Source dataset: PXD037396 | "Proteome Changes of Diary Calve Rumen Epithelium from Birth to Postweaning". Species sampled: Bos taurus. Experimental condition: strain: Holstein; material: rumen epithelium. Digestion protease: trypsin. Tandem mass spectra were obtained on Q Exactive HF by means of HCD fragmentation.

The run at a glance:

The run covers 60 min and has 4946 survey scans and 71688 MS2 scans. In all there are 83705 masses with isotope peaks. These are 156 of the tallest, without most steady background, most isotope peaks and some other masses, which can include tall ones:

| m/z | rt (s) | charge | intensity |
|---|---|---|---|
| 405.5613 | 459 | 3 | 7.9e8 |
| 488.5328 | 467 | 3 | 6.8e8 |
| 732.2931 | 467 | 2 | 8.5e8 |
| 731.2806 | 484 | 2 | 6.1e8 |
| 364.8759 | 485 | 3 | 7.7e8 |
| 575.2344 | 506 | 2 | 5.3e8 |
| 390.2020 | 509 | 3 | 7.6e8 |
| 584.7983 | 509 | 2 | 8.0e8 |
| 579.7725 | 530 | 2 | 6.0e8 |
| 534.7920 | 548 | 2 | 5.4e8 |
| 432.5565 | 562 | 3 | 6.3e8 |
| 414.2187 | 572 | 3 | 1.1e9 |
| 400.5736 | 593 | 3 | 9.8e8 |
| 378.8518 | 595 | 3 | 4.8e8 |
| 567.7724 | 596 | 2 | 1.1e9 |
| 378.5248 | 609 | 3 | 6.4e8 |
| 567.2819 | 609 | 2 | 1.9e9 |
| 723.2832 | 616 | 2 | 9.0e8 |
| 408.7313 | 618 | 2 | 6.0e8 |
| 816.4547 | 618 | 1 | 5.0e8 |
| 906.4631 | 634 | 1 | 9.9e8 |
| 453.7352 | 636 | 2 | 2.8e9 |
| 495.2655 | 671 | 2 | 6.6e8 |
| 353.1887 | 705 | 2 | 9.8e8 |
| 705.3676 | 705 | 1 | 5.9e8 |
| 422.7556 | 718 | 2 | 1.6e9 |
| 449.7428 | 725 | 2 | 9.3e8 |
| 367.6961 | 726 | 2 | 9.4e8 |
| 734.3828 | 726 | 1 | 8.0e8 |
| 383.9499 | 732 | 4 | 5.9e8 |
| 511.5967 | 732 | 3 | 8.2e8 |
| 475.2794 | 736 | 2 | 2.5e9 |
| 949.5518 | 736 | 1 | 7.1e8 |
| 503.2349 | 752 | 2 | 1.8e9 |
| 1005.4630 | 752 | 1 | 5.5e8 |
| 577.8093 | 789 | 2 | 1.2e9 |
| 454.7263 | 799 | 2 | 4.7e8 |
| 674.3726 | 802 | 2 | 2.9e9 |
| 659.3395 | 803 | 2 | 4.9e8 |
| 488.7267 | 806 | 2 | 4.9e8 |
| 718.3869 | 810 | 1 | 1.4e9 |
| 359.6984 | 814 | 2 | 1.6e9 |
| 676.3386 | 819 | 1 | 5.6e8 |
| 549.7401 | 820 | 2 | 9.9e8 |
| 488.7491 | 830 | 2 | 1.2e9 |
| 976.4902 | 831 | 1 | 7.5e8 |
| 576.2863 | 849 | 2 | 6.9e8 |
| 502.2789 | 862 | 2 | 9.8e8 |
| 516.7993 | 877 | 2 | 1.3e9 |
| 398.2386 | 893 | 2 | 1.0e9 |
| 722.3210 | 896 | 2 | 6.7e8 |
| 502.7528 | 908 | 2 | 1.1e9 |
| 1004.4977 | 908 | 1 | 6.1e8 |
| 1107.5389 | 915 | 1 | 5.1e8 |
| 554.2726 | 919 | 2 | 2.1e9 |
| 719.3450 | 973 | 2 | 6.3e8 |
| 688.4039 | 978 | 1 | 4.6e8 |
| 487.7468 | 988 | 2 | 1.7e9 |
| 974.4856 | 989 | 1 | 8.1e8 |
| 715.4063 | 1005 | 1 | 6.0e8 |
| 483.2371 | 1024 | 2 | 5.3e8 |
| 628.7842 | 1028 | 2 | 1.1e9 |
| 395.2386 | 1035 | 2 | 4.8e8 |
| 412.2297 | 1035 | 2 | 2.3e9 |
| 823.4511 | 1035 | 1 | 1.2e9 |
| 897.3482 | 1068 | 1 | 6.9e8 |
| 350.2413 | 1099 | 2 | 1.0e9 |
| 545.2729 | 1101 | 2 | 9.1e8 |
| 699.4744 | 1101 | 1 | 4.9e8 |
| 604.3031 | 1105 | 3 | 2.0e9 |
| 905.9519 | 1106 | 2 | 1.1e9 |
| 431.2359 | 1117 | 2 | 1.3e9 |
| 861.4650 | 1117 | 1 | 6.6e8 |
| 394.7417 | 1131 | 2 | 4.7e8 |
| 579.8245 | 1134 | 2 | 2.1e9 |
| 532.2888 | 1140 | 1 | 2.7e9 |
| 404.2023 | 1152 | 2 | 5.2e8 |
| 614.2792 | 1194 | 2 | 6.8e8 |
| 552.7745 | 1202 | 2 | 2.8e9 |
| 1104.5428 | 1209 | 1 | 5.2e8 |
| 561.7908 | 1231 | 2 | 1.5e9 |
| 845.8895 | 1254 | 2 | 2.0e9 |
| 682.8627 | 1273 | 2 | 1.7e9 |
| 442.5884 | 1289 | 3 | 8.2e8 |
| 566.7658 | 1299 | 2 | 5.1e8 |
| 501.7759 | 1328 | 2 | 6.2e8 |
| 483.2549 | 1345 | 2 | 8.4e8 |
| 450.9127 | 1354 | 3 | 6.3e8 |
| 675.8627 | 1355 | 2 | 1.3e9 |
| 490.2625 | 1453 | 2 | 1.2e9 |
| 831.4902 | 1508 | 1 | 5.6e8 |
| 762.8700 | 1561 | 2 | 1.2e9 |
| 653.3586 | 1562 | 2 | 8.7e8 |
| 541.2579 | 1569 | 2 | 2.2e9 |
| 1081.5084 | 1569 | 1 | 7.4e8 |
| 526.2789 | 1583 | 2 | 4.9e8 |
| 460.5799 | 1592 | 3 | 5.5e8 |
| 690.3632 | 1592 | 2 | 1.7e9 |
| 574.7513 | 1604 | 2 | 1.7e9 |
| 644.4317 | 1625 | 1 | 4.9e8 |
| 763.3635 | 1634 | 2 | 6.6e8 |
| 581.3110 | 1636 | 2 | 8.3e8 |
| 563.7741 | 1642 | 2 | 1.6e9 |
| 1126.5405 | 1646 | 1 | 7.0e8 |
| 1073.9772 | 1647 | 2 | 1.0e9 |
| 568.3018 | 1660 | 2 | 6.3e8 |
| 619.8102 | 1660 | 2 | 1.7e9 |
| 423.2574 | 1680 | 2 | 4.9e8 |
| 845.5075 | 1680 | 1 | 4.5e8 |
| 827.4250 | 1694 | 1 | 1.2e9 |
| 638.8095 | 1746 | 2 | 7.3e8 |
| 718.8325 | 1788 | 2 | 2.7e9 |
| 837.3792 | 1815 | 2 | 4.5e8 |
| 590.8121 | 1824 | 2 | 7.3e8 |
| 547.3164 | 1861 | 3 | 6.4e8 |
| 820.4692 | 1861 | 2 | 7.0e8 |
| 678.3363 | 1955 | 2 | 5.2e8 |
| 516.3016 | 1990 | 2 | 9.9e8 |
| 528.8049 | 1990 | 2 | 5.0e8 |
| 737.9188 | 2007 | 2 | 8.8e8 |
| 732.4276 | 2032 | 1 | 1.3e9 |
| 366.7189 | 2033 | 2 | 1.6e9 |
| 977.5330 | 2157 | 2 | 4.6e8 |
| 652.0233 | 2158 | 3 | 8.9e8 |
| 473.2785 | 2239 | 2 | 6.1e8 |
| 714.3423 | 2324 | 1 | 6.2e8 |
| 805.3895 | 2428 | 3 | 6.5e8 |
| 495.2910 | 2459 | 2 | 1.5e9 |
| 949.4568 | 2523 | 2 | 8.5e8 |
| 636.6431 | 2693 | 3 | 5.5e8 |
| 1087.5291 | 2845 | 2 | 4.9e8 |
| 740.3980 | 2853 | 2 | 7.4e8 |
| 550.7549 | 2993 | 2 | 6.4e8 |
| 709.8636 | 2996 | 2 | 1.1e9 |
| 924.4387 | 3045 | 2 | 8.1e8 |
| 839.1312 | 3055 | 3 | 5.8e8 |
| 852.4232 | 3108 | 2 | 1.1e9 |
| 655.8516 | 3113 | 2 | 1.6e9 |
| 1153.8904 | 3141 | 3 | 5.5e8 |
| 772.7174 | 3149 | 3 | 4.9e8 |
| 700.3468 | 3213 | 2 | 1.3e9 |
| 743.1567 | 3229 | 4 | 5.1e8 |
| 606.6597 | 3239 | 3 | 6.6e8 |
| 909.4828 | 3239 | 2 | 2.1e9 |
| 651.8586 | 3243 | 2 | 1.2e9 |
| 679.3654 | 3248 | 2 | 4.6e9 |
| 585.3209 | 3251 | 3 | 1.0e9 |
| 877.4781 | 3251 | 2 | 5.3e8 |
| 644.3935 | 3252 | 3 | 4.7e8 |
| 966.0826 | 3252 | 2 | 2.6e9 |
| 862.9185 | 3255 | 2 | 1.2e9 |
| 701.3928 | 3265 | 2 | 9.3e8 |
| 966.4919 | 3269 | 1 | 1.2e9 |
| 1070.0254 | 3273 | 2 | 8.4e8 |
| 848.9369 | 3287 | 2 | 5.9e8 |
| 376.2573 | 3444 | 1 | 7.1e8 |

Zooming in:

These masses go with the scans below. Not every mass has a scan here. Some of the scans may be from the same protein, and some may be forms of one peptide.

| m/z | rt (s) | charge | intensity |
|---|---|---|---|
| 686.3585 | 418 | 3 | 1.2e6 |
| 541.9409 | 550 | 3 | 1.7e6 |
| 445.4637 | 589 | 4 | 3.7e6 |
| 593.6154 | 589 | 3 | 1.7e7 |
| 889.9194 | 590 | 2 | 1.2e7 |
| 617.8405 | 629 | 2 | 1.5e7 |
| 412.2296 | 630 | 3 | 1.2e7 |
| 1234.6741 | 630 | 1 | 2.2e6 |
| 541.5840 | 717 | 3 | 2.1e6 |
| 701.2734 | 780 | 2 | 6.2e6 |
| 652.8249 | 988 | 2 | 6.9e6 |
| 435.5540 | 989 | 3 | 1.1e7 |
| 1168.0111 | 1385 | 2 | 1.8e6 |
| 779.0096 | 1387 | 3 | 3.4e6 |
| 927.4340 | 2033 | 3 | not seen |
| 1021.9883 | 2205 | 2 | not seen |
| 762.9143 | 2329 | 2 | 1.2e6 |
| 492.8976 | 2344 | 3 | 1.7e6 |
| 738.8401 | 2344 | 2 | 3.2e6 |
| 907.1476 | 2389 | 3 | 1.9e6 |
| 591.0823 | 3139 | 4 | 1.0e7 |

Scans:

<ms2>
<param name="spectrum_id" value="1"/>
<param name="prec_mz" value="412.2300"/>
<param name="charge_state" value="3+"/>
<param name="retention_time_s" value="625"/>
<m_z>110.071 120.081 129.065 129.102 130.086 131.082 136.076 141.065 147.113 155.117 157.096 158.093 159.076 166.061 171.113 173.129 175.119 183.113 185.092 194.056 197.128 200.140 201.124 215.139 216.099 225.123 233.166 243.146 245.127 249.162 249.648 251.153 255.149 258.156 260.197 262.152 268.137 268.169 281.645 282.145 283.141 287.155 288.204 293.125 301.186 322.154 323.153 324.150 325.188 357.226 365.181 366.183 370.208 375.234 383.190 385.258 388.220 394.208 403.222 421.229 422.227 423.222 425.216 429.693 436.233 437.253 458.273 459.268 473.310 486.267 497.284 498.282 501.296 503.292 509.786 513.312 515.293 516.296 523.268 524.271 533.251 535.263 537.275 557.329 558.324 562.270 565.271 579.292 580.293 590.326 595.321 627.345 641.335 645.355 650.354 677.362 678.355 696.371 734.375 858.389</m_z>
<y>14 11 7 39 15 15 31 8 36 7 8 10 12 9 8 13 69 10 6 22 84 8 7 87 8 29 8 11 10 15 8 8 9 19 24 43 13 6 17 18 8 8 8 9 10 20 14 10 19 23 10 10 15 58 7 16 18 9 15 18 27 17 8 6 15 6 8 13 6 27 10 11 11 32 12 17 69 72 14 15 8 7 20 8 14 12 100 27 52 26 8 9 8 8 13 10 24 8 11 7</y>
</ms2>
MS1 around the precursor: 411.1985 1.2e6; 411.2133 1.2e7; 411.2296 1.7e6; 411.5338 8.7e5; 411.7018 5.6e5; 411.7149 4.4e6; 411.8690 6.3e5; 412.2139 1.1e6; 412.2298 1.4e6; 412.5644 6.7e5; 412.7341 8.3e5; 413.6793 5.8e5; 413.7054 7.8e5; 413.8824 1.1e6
Best match: KATSLGSSQLSR (99%)
From: Calpastatin (Q9XSX1)
Ion assignments: 158.093 -> y1-NH3; 175.119 -> y1; 183.113 -> b2-NH3; 200.140 -> b2; 243.146 -> y4-H2O^2; 245.127 -> y2-NH3; 251.153 -> b5^2; 262.152 -> y2; 287.155 -> y5-NH3^2; 301.186 -> b3; 357.226 -> y3-H2O; 370.208 -> b4-H2O; 375.234 -> y3; 388.220 -> b4; 473.310 -> a5; 486.267 -> y4-NH3; 501.296 -> b5; 503.292 -> y4; 558.324 -> b6; 590.326 -> y5; 627.345 -> b7-H2O; 645.355 -> b7; 677.362 -> y6; 734.375 -> y7

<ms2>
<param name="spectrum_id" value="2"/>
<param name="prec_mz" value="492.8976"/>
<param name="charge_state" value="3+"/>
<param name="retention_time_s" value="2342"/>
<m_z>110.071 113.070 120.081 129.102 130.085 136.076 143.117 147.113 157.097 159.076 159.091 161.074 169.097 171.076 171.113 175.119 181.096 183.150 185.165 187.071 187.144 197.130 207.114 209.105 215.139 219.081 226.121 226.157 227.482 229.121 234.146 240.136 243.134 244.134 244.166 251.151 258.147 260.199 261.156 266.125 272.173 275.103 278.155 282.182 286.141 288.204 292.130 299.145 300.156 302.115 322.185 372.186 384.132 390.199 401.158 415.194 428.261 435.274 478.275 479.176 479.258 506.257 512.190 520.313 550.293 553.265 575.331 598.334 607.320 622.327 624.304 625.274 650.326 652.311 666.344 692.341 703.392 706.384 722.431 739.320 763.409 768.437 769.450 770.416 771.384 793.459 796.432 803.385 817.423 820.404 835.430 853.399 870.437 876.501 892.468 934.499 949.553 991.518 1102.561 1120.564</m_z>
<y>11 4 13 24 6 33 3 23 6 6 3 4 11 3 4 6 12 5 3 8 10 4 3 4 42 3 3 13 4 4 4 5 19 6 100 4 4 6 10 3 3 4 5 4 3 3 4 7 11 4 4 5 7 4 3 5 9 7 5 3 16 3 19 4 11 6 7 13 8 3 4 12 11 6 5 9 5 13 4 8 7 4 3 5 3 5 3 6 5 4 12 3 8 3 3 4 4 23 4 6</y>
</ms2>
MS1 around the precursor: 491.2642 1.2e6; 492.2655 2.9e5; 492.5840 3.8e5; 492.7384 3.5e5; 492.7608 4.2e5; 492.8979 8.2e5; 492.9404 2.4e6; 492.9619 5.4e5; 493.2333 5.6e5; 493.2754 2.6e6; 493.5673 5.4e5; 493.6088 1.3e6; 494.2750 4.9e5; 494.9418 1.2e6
Best match: DMHQILDAYENK (99%)
From: Tryptophan--tRNA ligase, cytoplasmic (WARS1, P17248)
Ion assignments: 110.071 -> imm(H); 129.102 -> y1-H2O; 130.085 -> y1-NH3; 136.076 -> imm(Y); 147.113 -> y1; 219.081 -> a2; 244.134 -> y2-NH3; 261.156 -> y2; 372.186 -> y3-H2O; 384.132 -> b3; 390.199 -> y3; 512.190 -> b4; 553.265 -> y4; 624.304 -> y5; 625.274 -> b5; 739.320 -> y6; 853.399 -> b7

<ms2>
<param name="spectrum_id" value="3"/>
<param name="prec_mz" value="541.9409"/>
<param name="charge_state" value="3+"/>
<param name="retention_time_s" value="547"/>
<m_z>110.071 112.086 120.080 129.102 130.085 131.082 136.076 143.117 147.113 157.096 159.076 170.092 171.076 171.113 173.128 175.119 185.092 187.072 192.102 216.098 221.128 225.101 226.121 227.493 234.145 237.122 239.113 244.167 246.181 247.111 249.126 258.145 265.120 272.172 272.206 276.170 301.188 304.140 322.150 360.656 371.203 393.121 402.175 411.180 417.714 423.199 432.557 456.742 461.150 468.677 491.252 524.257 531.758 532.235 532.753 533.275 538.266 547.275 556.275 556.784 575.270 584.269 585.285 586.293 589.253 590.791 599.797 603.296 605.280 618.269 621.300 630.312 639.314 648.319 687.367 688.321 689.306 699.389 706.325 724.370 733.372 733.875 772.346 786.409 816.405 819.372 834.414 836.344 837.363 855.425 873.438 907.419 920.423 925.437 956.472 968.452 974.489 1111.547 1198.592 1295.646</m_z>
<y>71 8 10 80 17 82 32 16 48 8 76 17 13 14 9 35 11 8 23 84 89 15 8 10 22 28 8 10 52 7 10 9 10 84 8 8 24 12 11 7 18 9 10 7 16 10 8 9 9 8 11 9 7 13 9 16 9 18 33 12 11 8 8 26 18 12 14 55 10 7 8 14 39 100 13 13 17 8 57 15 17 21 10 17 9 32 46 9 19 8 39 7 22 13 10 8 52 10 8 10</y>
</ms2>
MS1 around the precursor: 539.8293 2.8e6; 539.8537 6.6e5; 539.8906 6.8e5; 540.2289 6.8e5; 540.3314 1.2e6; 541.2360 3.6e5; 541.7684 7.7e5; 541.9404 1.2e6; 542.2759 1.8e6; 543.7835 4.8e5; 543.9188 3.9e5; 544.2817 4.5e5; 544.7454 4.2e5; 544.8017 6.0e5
Best match: SAGLPSHTSSISQHSK (99%)
From: Alpha-ketoglutarate dehydrogenase component 4 (KGD4, P82908)
Ion assignments: 110.071 -> imm(H); 129.102 -> y1-H2O; 130.085 -> y1-NH3; 131.082 -> a2; 143.117 -> int(GL-CO); 147.113 -> y1; 157.096 -> int(PS-CO); 159.076 -> b2; 171.113 -> int(GL); 185.092 -> int(PS); 216.098 -> b3; 234.145 -> y2; 239.113 -> int(HT); 304.140 -> int(PSH-H2O); 322.150 -> int(PSH); 371.203 -> y3; 423.199 -> int(PSHT); 547.275 -> y10-H2O^2; 556.275 -> y10^2; 586.293 -> y5; 590.791 -> y11-H2O^2; 599.797 -> y11^2; 639.314 -> y12-H2O^2; 648.319 -> y12^2; 724.370 -> y14-H2O^2; 733.372 -> y14^2; 733.875 -> y14^2 13C; 786.409 -> y7; 855.425 -> y8-H2O; 873.438 -> y8; 907.419 -> b10-H2O; 925.437 -> b10; 956.472 -> y9-H2O; 974.489 -> y9; 1111.547 -> y10; 1198.592 -> y11

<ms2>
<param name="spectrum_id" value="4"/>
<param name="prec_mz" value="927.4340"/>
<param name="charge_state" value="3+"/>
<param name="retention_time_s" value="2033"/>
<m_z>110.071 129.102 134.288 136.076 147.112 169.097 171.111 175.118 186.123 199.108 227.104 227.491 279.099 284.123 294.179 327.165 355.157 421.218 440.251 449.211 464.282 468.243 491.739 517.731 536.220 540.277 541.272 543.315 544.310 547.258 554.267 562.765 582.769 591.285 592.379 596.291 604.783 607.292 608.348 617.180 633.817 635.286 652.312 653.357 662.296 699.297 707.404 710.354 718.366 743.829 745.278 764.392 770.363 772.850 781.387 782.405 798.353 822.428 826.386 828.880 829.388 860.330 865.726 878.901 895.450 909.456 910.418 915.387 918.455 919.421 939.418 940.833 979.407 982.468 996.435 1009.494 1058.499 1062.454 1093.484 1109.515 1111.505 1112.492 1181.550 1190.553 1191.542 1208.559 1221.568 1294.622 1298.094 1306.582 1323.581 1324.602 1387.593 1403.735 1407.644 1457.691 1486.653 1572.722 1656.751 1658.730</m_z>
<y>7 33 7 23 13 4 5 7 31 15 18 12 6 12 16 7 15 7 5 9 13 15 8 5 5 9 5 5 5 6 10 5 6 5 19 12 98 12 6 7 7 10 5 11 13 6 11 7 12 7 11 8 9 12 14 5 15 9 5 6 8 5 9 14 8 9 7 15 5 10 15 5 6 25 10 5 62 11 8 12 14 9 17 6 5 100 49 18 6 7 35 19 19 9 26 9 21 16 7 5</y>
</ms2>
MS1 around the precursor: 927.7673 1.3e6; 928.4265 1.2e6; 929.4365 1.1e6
Best match: GKPEGAIQNNDGLYDPEC[+57.0215]DDKGLFK (99%)
From: Epithelial cell adhesion molecule (EPCAM, Q3T0L5)
Ion assignments: 129.102 -> y1-H2O; 136.076 -> imm(Y); 147.112 -> y1; 169.097 -> b2-NH3; 171.111 -> int(GL); 186.123 -> b2; 199.108 -> int(PE-CO); 227.104 -> int(PE); 279.099 -> int(YD); 284.123 -> int(PEG); 294.179 -> y2; 355.157 -> int(PEGA); 464.282 -> y4; 468.243 -> int(PEGAI); 491.739 -> y8^2; 540.277 -> b6; 547.258 -> y9-H2O^2; 562.765 -> b11^2; 582.769 -> b12-NH3^2; 591.285 -> b12^2; 592.379 -> y5; 604.783 -> y10^2; 617.180 -> int(PEC[+57.0215]DD); 653.357 -> b7; 662.296 -> y11^2; 707.404 -> y6; 743.829 -> y12^2; 745.278 -> int(PEC[+57.0215]DDK); 764.392 -> b8-NH3; 822.428 -> y7; 826.386 -> b16-H2O^2; 828.880 -> y14^2; 829.388 -> y14^2 13C; 865.726 -> y23^3; 895.450 -> b9; 982.468 -> y8; 1009.494 -> b10; 1093.484 -> y9-H2O; 1111.505 -> y9; 1112.492 -> y19-NH3^2; 1181.550 -> b12; 1190.553 -> y10-H2O; 1191.542 -> y10-NH3; 1208.559 -> y10; 1294.622 -> b13; 1298.094 -> y23^2; 1323.581 -> y11; 1457.691 -> b14; 1486.653 -> y12; 1572.722 -> b15; 1656.751 -> y14

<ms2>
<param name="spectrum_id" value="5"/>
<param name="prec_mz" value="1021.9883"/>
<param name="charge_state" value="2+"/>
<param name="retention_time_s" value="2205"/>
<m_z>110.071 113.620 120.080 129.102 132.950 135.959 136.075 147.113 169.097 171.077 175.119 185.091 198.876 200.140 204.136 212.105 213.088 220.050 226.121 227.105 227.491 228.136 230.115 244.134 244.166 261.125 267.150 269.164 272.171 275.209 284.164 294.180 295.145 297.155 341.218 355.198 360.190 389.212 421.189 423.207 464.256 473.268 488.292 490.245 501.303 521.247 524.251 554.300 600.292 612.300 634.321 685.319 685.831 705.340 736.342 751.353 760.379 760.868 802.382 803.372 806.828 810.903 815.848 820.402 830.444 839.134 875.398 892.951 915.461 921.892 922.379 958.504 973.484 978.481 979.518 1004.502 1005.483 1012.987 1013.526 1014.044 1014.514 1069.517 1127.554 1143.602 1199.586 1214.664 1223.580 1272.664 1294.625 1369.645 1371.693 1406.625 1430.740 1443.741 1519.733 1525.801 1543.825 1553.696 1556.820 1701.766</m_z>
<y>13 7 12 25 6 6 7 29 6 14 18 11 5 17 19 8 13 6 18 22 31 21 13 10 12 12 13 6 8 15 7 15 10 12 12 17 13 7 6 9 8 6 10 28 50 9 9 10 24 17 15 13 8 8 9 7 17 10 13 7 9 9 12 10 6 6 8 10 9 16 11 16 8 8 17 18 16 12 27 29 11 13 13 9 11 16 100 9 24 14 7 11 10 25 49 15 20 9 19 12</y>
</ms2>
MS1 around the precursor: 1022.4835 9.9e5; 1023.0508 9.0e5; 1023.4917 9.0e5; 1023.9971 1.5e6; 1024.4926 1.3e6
Best match: FFQTPGAAPGPGPAAADMPSR (90%)
From: MICAL like 2 (MICALL2, F6REL8)
Ion assignments: 120.080 -> imm(F); 175.119 -> y1; 212.105 -> int(GPG); 226.121 -> int(PGA); 267.150 -> a2; 295.145 -> b2; 297.155 -> int(PGAA); 423.207 -> b3; 490.245 -> y4; 524.251 -> b4; 612.300 -> y13^2; 751.353 -> y17-H2O^2; 760.379 -> y17^2; 802.382 -> b8-H2O; 803.372 -> b8-NH3; 810.903 -> y18^2; 820.402 -> b8; 1012.987 -> precursor-H2O^2; 1069.517 -> y11; 1223.580 -> y13; 1294.625 -> y14; 1519.733 -> y17

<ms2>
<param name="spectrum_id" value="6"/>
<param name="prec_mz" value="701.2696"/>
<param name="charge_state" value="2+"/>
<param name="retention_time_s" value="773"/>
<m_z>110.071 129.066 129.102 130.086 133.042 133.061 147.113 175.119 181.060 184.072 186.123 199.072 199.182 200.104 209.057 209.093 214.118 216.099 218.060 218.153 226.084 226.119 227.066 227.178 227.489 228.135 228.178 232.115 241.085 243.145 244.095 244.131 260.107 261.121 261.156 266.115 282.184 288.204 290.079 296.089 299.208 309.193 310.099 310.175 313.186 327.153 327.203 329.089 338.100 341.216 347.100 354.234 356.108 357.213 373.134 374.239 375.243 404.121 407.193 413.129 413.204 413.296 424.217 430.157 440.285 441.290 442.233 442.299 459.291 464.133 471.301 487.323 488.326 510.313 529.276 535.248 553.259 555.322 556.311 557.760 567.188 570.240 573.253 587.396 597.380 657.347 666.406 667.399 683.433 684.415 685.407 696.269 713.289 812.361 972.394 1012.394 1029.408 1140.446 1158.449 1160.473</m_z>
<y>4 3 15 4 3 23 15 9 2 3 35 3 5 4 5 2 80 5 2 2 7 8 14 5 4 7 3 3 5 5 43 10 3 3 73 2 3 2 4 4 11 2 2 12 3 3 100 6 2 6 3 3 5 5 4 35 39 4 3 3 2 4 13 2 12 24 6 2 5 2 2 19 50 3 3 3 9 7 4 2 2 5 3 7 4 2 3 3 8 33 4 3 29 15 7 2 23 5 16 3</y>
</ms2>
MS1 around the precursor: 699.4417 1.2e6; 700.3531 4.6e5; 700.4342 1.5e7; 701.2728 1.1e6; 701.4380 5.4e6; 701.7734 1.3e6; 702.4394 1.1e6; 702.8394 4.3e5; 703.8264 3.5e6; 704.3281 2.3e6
Best match: DQEGC[+57.0215]VC[+57.0215]ENYK (99%)
From: Epithelial cell adhesion molecule (EPCAM, Q3T0L5)
Ion assignments: 129.102 -> y1-H2O; 130.086 -> y1-NH3; 133.042 -> imm(C(cam)); 147.113 -> y1; 216.099 -> a2; 226.084 -> b2-H2O; 227.066 -> b2-NH3; 244.095 -> b2; 310.175 -> y2; 329.089 -> int(EGC[+57.0215]-H2O); 347.100 -> int(EGC[+57.0215]); 356.108 -> b3-NH3; 373.134 -> b3; 404.121 -> int(C[+57.0215]EN); 407.193 -> y3-NH3; 413.129 -> b4-NH3; 424.217 -> y3; 430.157 -> b4; 535.248 -> y4-H2O; 553.259 -> y4; 567.188 -> int(C[+57.0215]ENY); 696.269 -> y5-NH3; 713.289 -> y5; 812.361 -> y6; 972.394 -> y7; 1012.394 -> y8-NH3; 1029.408 -> y8; 1140.446 -> y9-H2O; 1158.449 -> y9

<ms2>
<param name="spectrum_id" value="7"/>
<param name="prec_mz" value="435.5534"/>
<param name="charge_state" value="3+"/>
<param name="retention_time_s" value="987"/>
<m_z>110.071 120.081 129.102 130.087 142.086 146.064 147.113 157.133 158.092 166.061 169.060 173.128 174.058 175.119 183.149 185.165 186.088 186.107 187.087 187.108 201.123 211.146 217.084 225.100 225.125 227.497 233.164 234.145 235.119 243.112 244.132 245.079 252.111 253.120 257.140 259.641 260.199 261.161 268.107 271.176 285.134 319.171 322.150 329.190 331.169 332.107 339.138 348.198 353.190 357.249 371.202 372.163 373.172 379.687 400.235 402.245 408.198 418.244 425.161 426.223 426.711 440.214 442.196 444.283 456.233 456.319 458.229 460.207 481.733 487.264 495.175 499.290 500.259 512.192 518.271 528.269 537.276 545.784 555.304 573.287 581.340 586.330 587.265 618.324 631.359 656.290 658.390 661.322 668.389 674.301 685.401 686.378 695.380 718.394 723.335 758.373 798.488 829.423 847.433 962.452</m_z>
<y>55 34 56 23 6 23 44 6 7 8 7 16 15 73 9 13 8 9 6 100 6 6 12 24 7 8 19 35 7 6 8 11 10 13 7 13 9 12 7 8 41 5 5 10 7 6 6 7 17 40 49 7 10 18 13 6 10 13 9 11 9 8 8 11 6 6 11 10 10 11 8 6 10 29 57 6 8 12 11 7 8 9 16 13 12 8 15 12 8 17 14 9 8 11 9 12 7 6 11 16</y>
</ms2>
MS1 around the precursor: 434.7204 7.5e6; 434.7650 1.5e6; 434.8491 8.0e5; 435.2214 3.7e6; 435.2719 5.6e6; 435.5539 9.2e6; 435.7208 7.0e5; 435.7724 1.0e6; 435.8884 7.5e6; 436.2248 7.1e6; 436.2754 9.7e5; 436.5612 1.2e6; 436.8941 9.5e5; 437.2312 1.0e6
Best match: DVKDESLFHSK (99%)
From: Epithelial cell adhesion molecule (EPCAM, Q3T0L5)
Ion assignments: 110.071 -> imm(H); 120.081 -> imm(F); 129.102 -> y1-H2O; 130.087 -> y1-NH3; 147.113 -> y1; 173.128 -> int(SL-CO); 186.107 -> y3^2; 187.108 -> a2; 201.123 -> int(SL); 217.084 -> int(ES); 225.100 -> int(HS); 233.164 -> int(LF-CO); 234.145 -> y2; 244.132 -> int(KD); 245.079 -> int(DE); 259.641 -> y4^2; 261.161 -> int(LF); 285.134 -> b5-H2O^2; 332.107 -> int(DES); 353.190 -> y3-H2O; 371.202 -> y3; 373.172 -> int(KDE); 440.214 -> b4-H2O; 458.229 -> b4; 460.207 -> int(KDES); 481.733 -> y8^2; 500.259 -> y4-H2O; 518.271 -> y4; 537.276 -> y9-NH3^2; 545.784 -> y9^2; 587.265 -> b5; 631.359 -> y5; 656.290 -> b6-H2O; 674.301 -> b6; 718.394 -> y6; 829.423 -> y7-H2O; 847.433 -> y7; 962.452 -> y8

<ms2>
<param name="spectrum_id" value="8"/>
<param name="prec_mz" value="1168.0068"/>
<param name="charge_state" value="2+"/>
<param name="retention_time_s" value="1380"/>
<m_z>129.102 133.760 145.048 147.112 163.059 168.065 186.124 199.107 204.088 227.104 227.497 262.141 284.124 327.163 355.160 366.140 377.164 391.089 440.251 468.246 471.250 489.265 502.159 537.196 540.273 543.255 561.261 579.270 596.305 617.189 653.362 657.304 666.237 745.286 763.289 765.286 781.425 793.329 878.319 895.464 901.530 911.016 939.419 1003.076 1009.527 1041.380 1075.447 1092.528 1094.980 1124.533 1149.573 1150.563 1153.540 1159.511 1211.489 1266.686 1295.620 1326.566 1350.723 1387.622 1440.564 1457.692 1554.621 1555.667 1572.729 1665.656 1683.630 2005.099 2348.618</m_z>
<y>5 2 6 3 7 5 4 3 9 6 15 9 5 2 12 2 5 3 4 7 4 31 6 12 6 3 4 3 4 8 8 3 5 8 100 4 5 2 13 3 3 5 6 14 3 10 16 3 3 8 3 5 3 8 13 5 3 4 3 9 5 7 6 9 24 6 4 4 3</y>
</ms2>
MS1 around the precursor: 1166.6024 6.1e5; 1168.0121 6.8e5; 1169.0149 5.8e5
Against scan 4, the neutral mass is about 445.28 Da lighter. The peaks in common include scan 4's b2, b6, b7, b9, b14, b15 and y1. Moved by the same mass: that scan's y8 to 537.196 (y4 here), y9 to 666.237 (y5 here), y10 to 763.289 (y6 here), y11 to 878.319 (y7 here), y12 to 1041.380 (y8 here).
Best match: GKPEGAIQNNDGLYDPEC[+57.0215]DDK (99%)
From: Epithelial cell adhesion molecule (EPCAM, Q3T0L5)
Ion assignments: 129.102 -> y1-H2O; 147.112 -> y1; 186.124 -> b2; 199.107 -> int(PE-CO); 227.104 -> int(PE); 262.141 -> y2; 284.124 -> int(PEG); 355.160 -> int(PEGA); 377.164 -> y3; 391.089 -> int(C[+57.0215]DD); 468.246 -> int(PEGAI); 502.159 -> int(DPEC[+57.0215]); 537.196 -> y4; 540.273 -> b6; 596.305 -> int(PEGAIQ); 617.189 -> int(PEC[+57.0215]DD); 653.362 -> b7; 666.237 -> y5; 745.286 -> y6-H2O; 763.289 -> y6; 781.425 -> b8; 878.319 -> y7; 895.464 -> b9; 1041.380 -> y8; 1075.447 -> y19^2; 1124.533 -> b11; 1159.511 -> precursor-NH3^2; 1211.489 -> y10; 1440.564 -> y12; 1457.692 -> b14; 1554.621 -> y13; 1572.729 -> b15; 1665.656 -> y14-NH3

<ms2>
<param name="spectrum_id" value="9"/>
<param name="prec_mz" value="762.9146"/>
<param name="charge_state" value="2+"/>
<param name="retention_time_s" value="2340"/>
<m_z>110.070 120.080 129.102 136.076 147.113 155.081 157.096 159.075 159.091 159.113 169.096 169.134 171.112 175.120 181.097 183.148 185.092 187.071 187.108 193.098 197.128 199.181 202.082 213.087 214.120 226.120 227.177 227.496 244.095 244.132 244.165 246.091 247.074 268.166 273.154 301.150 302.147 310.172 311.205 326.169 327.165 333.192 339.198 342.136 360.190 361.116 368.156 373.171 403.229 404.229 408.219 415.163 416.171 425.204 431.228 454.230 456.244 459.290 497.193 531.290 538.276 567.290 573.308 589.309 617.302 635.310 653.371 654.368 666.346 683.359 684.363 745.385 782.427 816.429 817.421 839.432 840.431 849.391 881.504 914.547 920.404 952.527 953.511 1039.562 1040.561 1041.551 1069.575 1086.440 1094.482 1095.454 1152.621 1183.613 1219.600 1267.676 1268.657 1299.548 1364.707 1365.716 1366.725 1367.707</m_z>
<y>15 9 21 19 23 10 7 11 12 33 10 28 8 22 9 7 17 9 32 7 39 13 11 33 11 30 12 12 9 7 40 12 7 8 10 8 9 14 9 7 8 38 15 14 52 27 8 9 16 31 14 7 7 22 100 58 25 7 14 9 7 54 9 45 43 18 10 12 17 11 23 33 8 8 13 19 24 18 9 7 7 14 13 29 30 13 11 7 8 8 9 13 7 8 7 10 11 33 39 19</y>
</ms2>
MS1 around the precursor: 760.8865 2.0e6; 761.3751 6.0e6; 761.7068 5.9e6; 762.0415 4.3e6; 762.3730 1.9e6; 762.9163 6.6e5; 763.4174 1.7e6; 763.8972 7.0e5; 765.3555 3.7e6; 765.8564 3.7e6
Best match: SVADLSAVQVVPDPK (90%)
From: Transforming acidic coiled-coil containing protein 2 (TACC2, A0A3Q1N9Q2)
Ion assignments: 129.102 -> y1-H2O; 147.113 -> y1; 159.113 -> a2; 169.096 -> b2-H2O; 187.108 -> b2; 244.165 -> y2; 373.171 -> b4; 456.244 -> y4; 538.276 -> y5-NH3; 654.368 -> y6; 782.427 -> y7; 881.504 -> y8; 952.527 -> y9; 953.511 -> b10-NH3; 1039.562 -> y10; 1040.561 -> y10 13C; 1069.575 -> b11; 1267.676 -> y12
Probable co-eluting peptide: GGMDVSGGVSAPDISLGEGHVNVK/3 at m/z 761.37, with 246.091 -> b3; 361.116 -> b4; 459.290 -> y4; 653.371 -> y6; 839.432 -> y8; 1364.707 -> y13

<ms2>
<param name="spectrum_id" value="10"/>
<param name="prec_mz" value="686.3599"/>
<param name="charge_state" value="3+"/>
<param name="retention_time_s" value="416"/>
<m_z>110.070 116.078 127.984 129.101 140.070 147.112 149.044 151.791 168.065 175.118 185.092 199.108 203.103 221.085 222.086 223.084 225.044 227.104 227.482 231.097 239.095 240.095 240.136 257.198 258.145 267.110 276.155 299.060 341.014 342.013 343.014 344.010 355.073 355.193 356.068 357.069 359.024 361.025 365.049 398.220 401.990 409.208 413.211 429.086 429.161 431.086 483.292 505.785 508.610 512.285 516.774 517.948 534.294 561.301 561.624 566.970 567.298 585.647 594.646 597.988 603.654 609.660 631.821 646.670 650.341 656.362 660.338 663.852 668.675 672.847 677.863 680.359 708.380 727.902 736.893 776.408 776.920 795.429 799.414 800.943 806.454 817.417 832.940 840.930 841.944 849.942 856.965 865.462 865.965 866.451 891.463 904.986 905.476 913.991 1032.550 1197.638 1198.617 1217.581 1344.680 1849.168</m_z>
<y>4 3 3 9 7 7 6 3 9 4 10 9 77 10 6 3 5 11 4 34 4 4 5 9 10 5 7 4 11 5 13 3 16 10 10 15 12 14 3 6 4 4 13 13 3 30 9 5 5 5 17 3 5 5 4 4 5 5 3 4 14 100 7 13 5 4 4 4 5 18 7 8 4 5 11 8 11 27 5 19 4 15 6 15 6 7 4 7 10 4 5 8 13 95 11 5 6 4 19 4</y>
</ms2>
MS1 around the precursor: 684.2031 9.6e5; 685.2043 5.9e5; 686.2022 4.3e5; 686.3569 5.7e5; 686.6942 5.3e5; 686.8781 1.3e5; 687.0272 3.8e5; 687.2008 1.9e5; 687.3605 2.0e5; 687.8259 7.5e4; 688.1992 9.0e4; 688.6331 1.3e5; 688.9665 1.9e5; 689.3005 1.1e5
Best match: no confident match

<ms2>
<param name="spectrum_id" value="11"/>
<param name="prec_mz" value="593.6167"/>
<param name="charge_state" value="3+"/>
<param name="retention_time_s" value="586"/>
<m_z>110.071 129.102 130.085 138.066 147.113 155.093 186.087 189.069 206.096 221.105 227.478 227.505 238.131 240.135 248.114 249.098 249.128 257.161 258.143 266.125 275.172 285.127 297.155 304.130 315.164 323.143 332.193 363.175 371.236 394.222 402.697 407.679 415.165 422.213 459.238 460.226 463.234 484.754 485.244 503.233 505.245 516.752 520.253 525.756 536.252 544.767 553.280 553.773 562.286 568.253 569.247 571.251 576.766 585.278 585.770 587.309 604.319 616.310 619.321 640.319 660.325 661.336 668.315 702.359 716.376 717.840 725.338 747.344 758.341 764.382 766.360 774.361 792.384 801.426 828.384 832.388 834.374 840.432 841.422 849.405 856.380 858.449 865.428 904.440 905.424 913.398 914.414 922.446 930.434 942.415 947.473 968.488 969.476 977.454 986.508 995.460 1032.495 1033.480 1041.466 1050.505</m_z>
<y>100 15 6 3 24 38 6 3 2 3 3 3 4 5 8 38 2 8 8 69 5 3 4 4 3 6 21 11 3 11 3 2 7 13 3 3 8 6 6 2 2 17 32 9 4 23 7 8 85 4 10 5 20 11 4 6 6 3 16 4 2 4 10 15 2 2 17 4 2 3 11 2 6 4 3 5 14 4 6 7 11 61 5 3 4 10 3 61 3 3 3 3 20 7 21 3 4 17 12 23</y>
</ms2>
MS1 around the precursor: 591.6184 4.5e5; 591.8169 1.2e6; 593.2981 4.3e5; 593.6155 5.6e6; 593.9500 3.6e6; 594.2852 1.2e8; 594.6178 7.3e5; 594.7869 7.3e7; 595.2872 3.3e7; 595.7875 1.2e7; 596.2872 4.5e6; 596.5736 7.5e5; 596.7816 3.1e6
Best match: RTDKDSEISC[+57.0215]SEPVR (90%)
From: Epithelial cell adhesion molecule (EPCAM, Q3T0L5)
Ion assignments: 257.161 -> y2-NH3; 371.236 -> y3; 516.752 -> b9^2; 587.309 -> y5; 616.310 -> b5; 747.344 -> y6; 832.388 -> b7; 834.374 -> y7; 930.434 -> y8-NH3; 947.473 -> y8; 1032.495 -> b9

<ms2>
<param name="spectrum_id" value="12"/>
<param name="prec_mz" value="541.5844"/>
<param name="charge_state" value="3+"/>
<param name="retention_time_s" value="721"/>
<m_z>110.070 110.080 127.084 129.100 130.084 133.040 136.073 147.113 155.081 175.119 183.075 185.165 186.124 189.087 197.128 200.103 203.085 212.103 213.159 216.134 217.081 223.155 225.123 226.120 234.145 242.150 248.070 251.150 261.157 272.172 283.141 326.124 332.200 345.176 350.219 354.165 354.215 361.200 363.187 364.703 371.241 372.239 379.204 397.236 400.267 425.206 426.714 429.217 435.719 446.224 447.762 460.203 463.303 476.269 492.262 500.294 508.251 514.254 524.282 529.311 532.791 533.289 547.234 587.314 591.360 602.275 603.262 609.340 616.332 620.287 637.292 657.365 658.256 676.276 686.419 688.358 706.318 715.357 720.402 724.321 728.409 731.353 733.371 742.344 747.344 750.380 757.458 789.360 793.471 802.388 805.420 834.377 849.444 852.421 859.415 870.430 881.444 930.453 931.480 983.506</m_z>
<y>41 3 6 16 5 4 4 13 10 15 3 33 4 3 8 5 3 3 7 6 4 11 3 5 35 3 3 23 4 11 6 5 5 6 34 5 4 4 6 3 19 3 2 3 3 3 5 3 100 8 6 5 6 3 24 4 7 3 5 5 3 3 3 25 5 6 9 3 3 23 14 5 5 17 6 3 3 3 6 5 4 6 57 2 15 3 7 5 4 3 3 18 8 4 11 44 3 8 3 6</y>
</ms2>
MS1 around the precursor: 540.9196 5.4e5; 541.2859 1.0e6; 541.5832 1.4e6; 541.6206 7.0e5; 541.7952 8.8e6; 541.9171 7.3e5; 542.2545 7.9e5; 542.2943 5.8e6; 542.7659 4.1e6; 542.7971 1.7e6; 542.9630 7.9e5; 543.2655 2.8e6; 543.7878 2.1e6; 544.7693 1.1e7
Relative to scan 11, the neutral mass is about 156.10 Da lighter. Recurring here: that scan's y3, y5, y6 and y7. Shifted by that mass: scan 11's b5 to 460.203 (b4 here), b7 to 676.276 (b6 here).
Best match: TDKDSEISC[+57.0215]SEPVR (99%)
From: Epithelial cell adhesion molecule (EPCAM, Q3T0L5)
Ion assignments: 175.119 -> y1; 186.124 -> y3^2; 189.087 -> a2; 217.081 -> b2; 345.176 -> b3; 354.215 -> y3-NH3; 371.241 -> y3; 460.203 -> b4; 547.234 -> b5; 587.314 -> y5; 676.276 -> b6; 747.344 -> y6; 789.360 -> b7; 834.377 -> y7

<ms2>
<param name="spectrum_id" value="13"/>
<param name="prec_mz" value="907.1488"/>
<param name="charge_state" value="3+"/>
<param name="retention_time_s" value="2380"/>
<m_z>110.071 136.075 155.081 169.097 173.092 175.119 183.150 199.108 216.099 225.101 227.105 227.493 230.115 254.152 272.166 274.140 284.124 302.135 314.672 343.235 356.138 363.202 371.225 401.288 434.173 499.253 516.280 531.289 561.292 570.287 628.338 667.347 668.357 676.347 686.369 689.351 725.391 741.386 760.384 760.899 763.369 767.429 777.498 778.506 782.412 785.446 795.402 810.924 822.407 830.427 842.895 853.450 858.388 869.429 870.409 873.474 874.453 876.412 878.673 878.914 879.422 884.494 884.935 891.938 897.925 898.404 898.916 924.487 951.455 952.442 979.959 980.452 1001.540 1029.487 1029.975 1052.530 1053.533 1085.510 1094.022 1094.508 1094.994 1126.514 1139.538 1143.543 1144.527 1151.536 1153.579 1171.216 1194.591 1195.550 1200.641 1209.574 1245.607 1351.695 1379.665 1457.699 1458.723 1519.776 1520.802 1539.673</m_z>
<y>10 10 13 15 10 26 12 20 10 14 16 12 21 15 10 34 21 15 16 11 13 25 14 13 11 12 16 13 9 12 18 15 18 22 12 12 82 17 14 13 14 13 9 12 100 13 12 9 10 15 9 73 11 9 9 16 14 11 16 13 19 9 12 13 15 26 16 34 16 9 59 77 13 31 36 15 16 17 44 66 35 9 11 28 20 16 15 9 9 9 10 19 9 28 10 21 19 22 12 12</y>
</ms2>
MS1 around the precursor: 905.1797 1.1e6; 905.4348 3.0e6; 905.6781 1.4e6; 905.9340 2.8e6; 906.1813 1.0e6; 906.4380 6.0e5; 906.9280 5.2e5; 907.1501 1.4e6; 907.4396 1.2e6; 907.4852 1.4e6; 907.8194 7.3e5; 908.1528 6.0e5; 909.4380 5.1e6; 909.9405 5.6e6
Best match: LSAVVSEVVSQTPAPTTQAAGPPPSTAR (99%)
From: a variant or close relative of Calpastatin (Q9XSX1)
Ion assignments: 175.119 -> y1; 254.152 -> b3-H2O; 272.166 -> b3; 314.672 -> y6^2; 343.235 -> a4; 363.202 -> y7^2; 371.225 -> b4; 531.289 -> y5; 570.287 -> int(PTTQAA); 628.338 -> y6; 667.347 -> y14-H2O^2; 668.357 -> b7-H2O; 676.347 -> y14^2; 686.369 -> b7; 725.391 -> y7; 760.384 -> y16^2; 767.429 -> b8-H2O; 782.412 -> y8; 785.446 -> b8; 810.924 -> y17^2; 853.450 -> y9; 884.494 -> b9; 924.487 -> y10; 1052.530 -> y11; 1053.533 -> y11 13C; 1153.579 -> y12; 1200.641 -> b12; 1351.695 -> y14; 1519.776 -> y16

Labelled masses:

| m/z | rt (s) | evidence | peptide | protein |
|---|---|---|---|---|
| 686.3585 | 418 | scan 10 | unknown | - |
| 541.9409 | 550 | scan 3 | SAGLPSHTSSISQHSK | KGD4 |
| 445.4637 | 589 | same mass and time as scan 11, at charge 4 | RTDKDSEISC[+57.0215]SEPVR | EPCAM |
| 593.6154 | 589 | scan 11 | RTDKDSEISC[+57.0215]SEPVR | EPCAM |
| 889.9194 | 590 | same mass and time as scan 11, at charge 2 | RTDKDSEISC[+57.0215]SEPVR | EPCAM |
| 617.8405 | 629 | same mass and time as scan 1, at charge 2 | KATSLGSSQLSR | Calpastatin (Q9XSX1) |
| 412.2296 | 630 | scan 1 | KATSLGSSQLSR | Calpastatin (Q9XSX1) |
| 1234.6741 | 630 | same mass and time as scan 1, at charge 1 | KATSLGSSQLSR | Calpastatin (Q9XSX1) |
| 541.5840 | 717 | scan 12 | TDKDSEISC[+57.0215]SEPVR | EPCAM |
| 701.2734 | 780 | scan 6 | DQEGC[+57.0215]VC[+57.0215]ENYK | EPCAM |
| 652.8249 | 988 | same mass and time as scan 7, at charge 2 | DVKDESLFHSK | EPCAM |
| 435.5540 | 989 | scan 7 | DVKDESLFHSK | EPCAM |
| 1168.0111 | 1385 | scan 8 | GKPEGAIQNNDGLYDPEC[+57.0215]DDK | EPCAM |
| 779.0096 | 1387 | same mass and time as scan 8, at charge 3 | GKPEGAIQNNDGLYDPEC[+57.0215]DDK | EPCAM |
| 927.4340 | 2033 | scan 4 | GKPEGAIQNNDGLYDPEC[+57.0215]DDKGLFK | EPCAM |
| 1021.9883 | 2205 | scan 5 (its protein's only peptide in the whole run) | FFQTPGAAPGPGPAAADMPSR | MICALL2 (rests on one peptide) |
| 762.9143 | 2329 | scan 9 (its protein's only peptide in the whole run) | SVADLSAVQVVPDPK | TACC2 (rests on one peptide) |
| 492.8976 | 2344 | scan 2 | DMHQILDAYENK | WARS1 |
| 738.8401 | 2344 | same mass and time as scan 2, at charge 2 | DMHQILDAYENK | WARS1 |
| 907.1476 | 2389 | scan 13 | LSAVVSEVVSQTPAPTTQAAGPPPSTAR | a variant or close relative of Calpastatin (Q9XSX1) |
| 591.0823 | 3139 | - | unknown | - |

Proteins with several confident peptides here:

- Scans 1 and 13: 2 peptides of Calpastatin (Q9XSX1) or of its close relatives.
- Scans 4, 6, 7, 8, 11 and 12: 6 peptides of Epithelial cell adhesion molecule (EPCAM, Q3T0L5). These scans cover residues 23-33, 82-106, 126-140 and 219-229 of its 314 residues.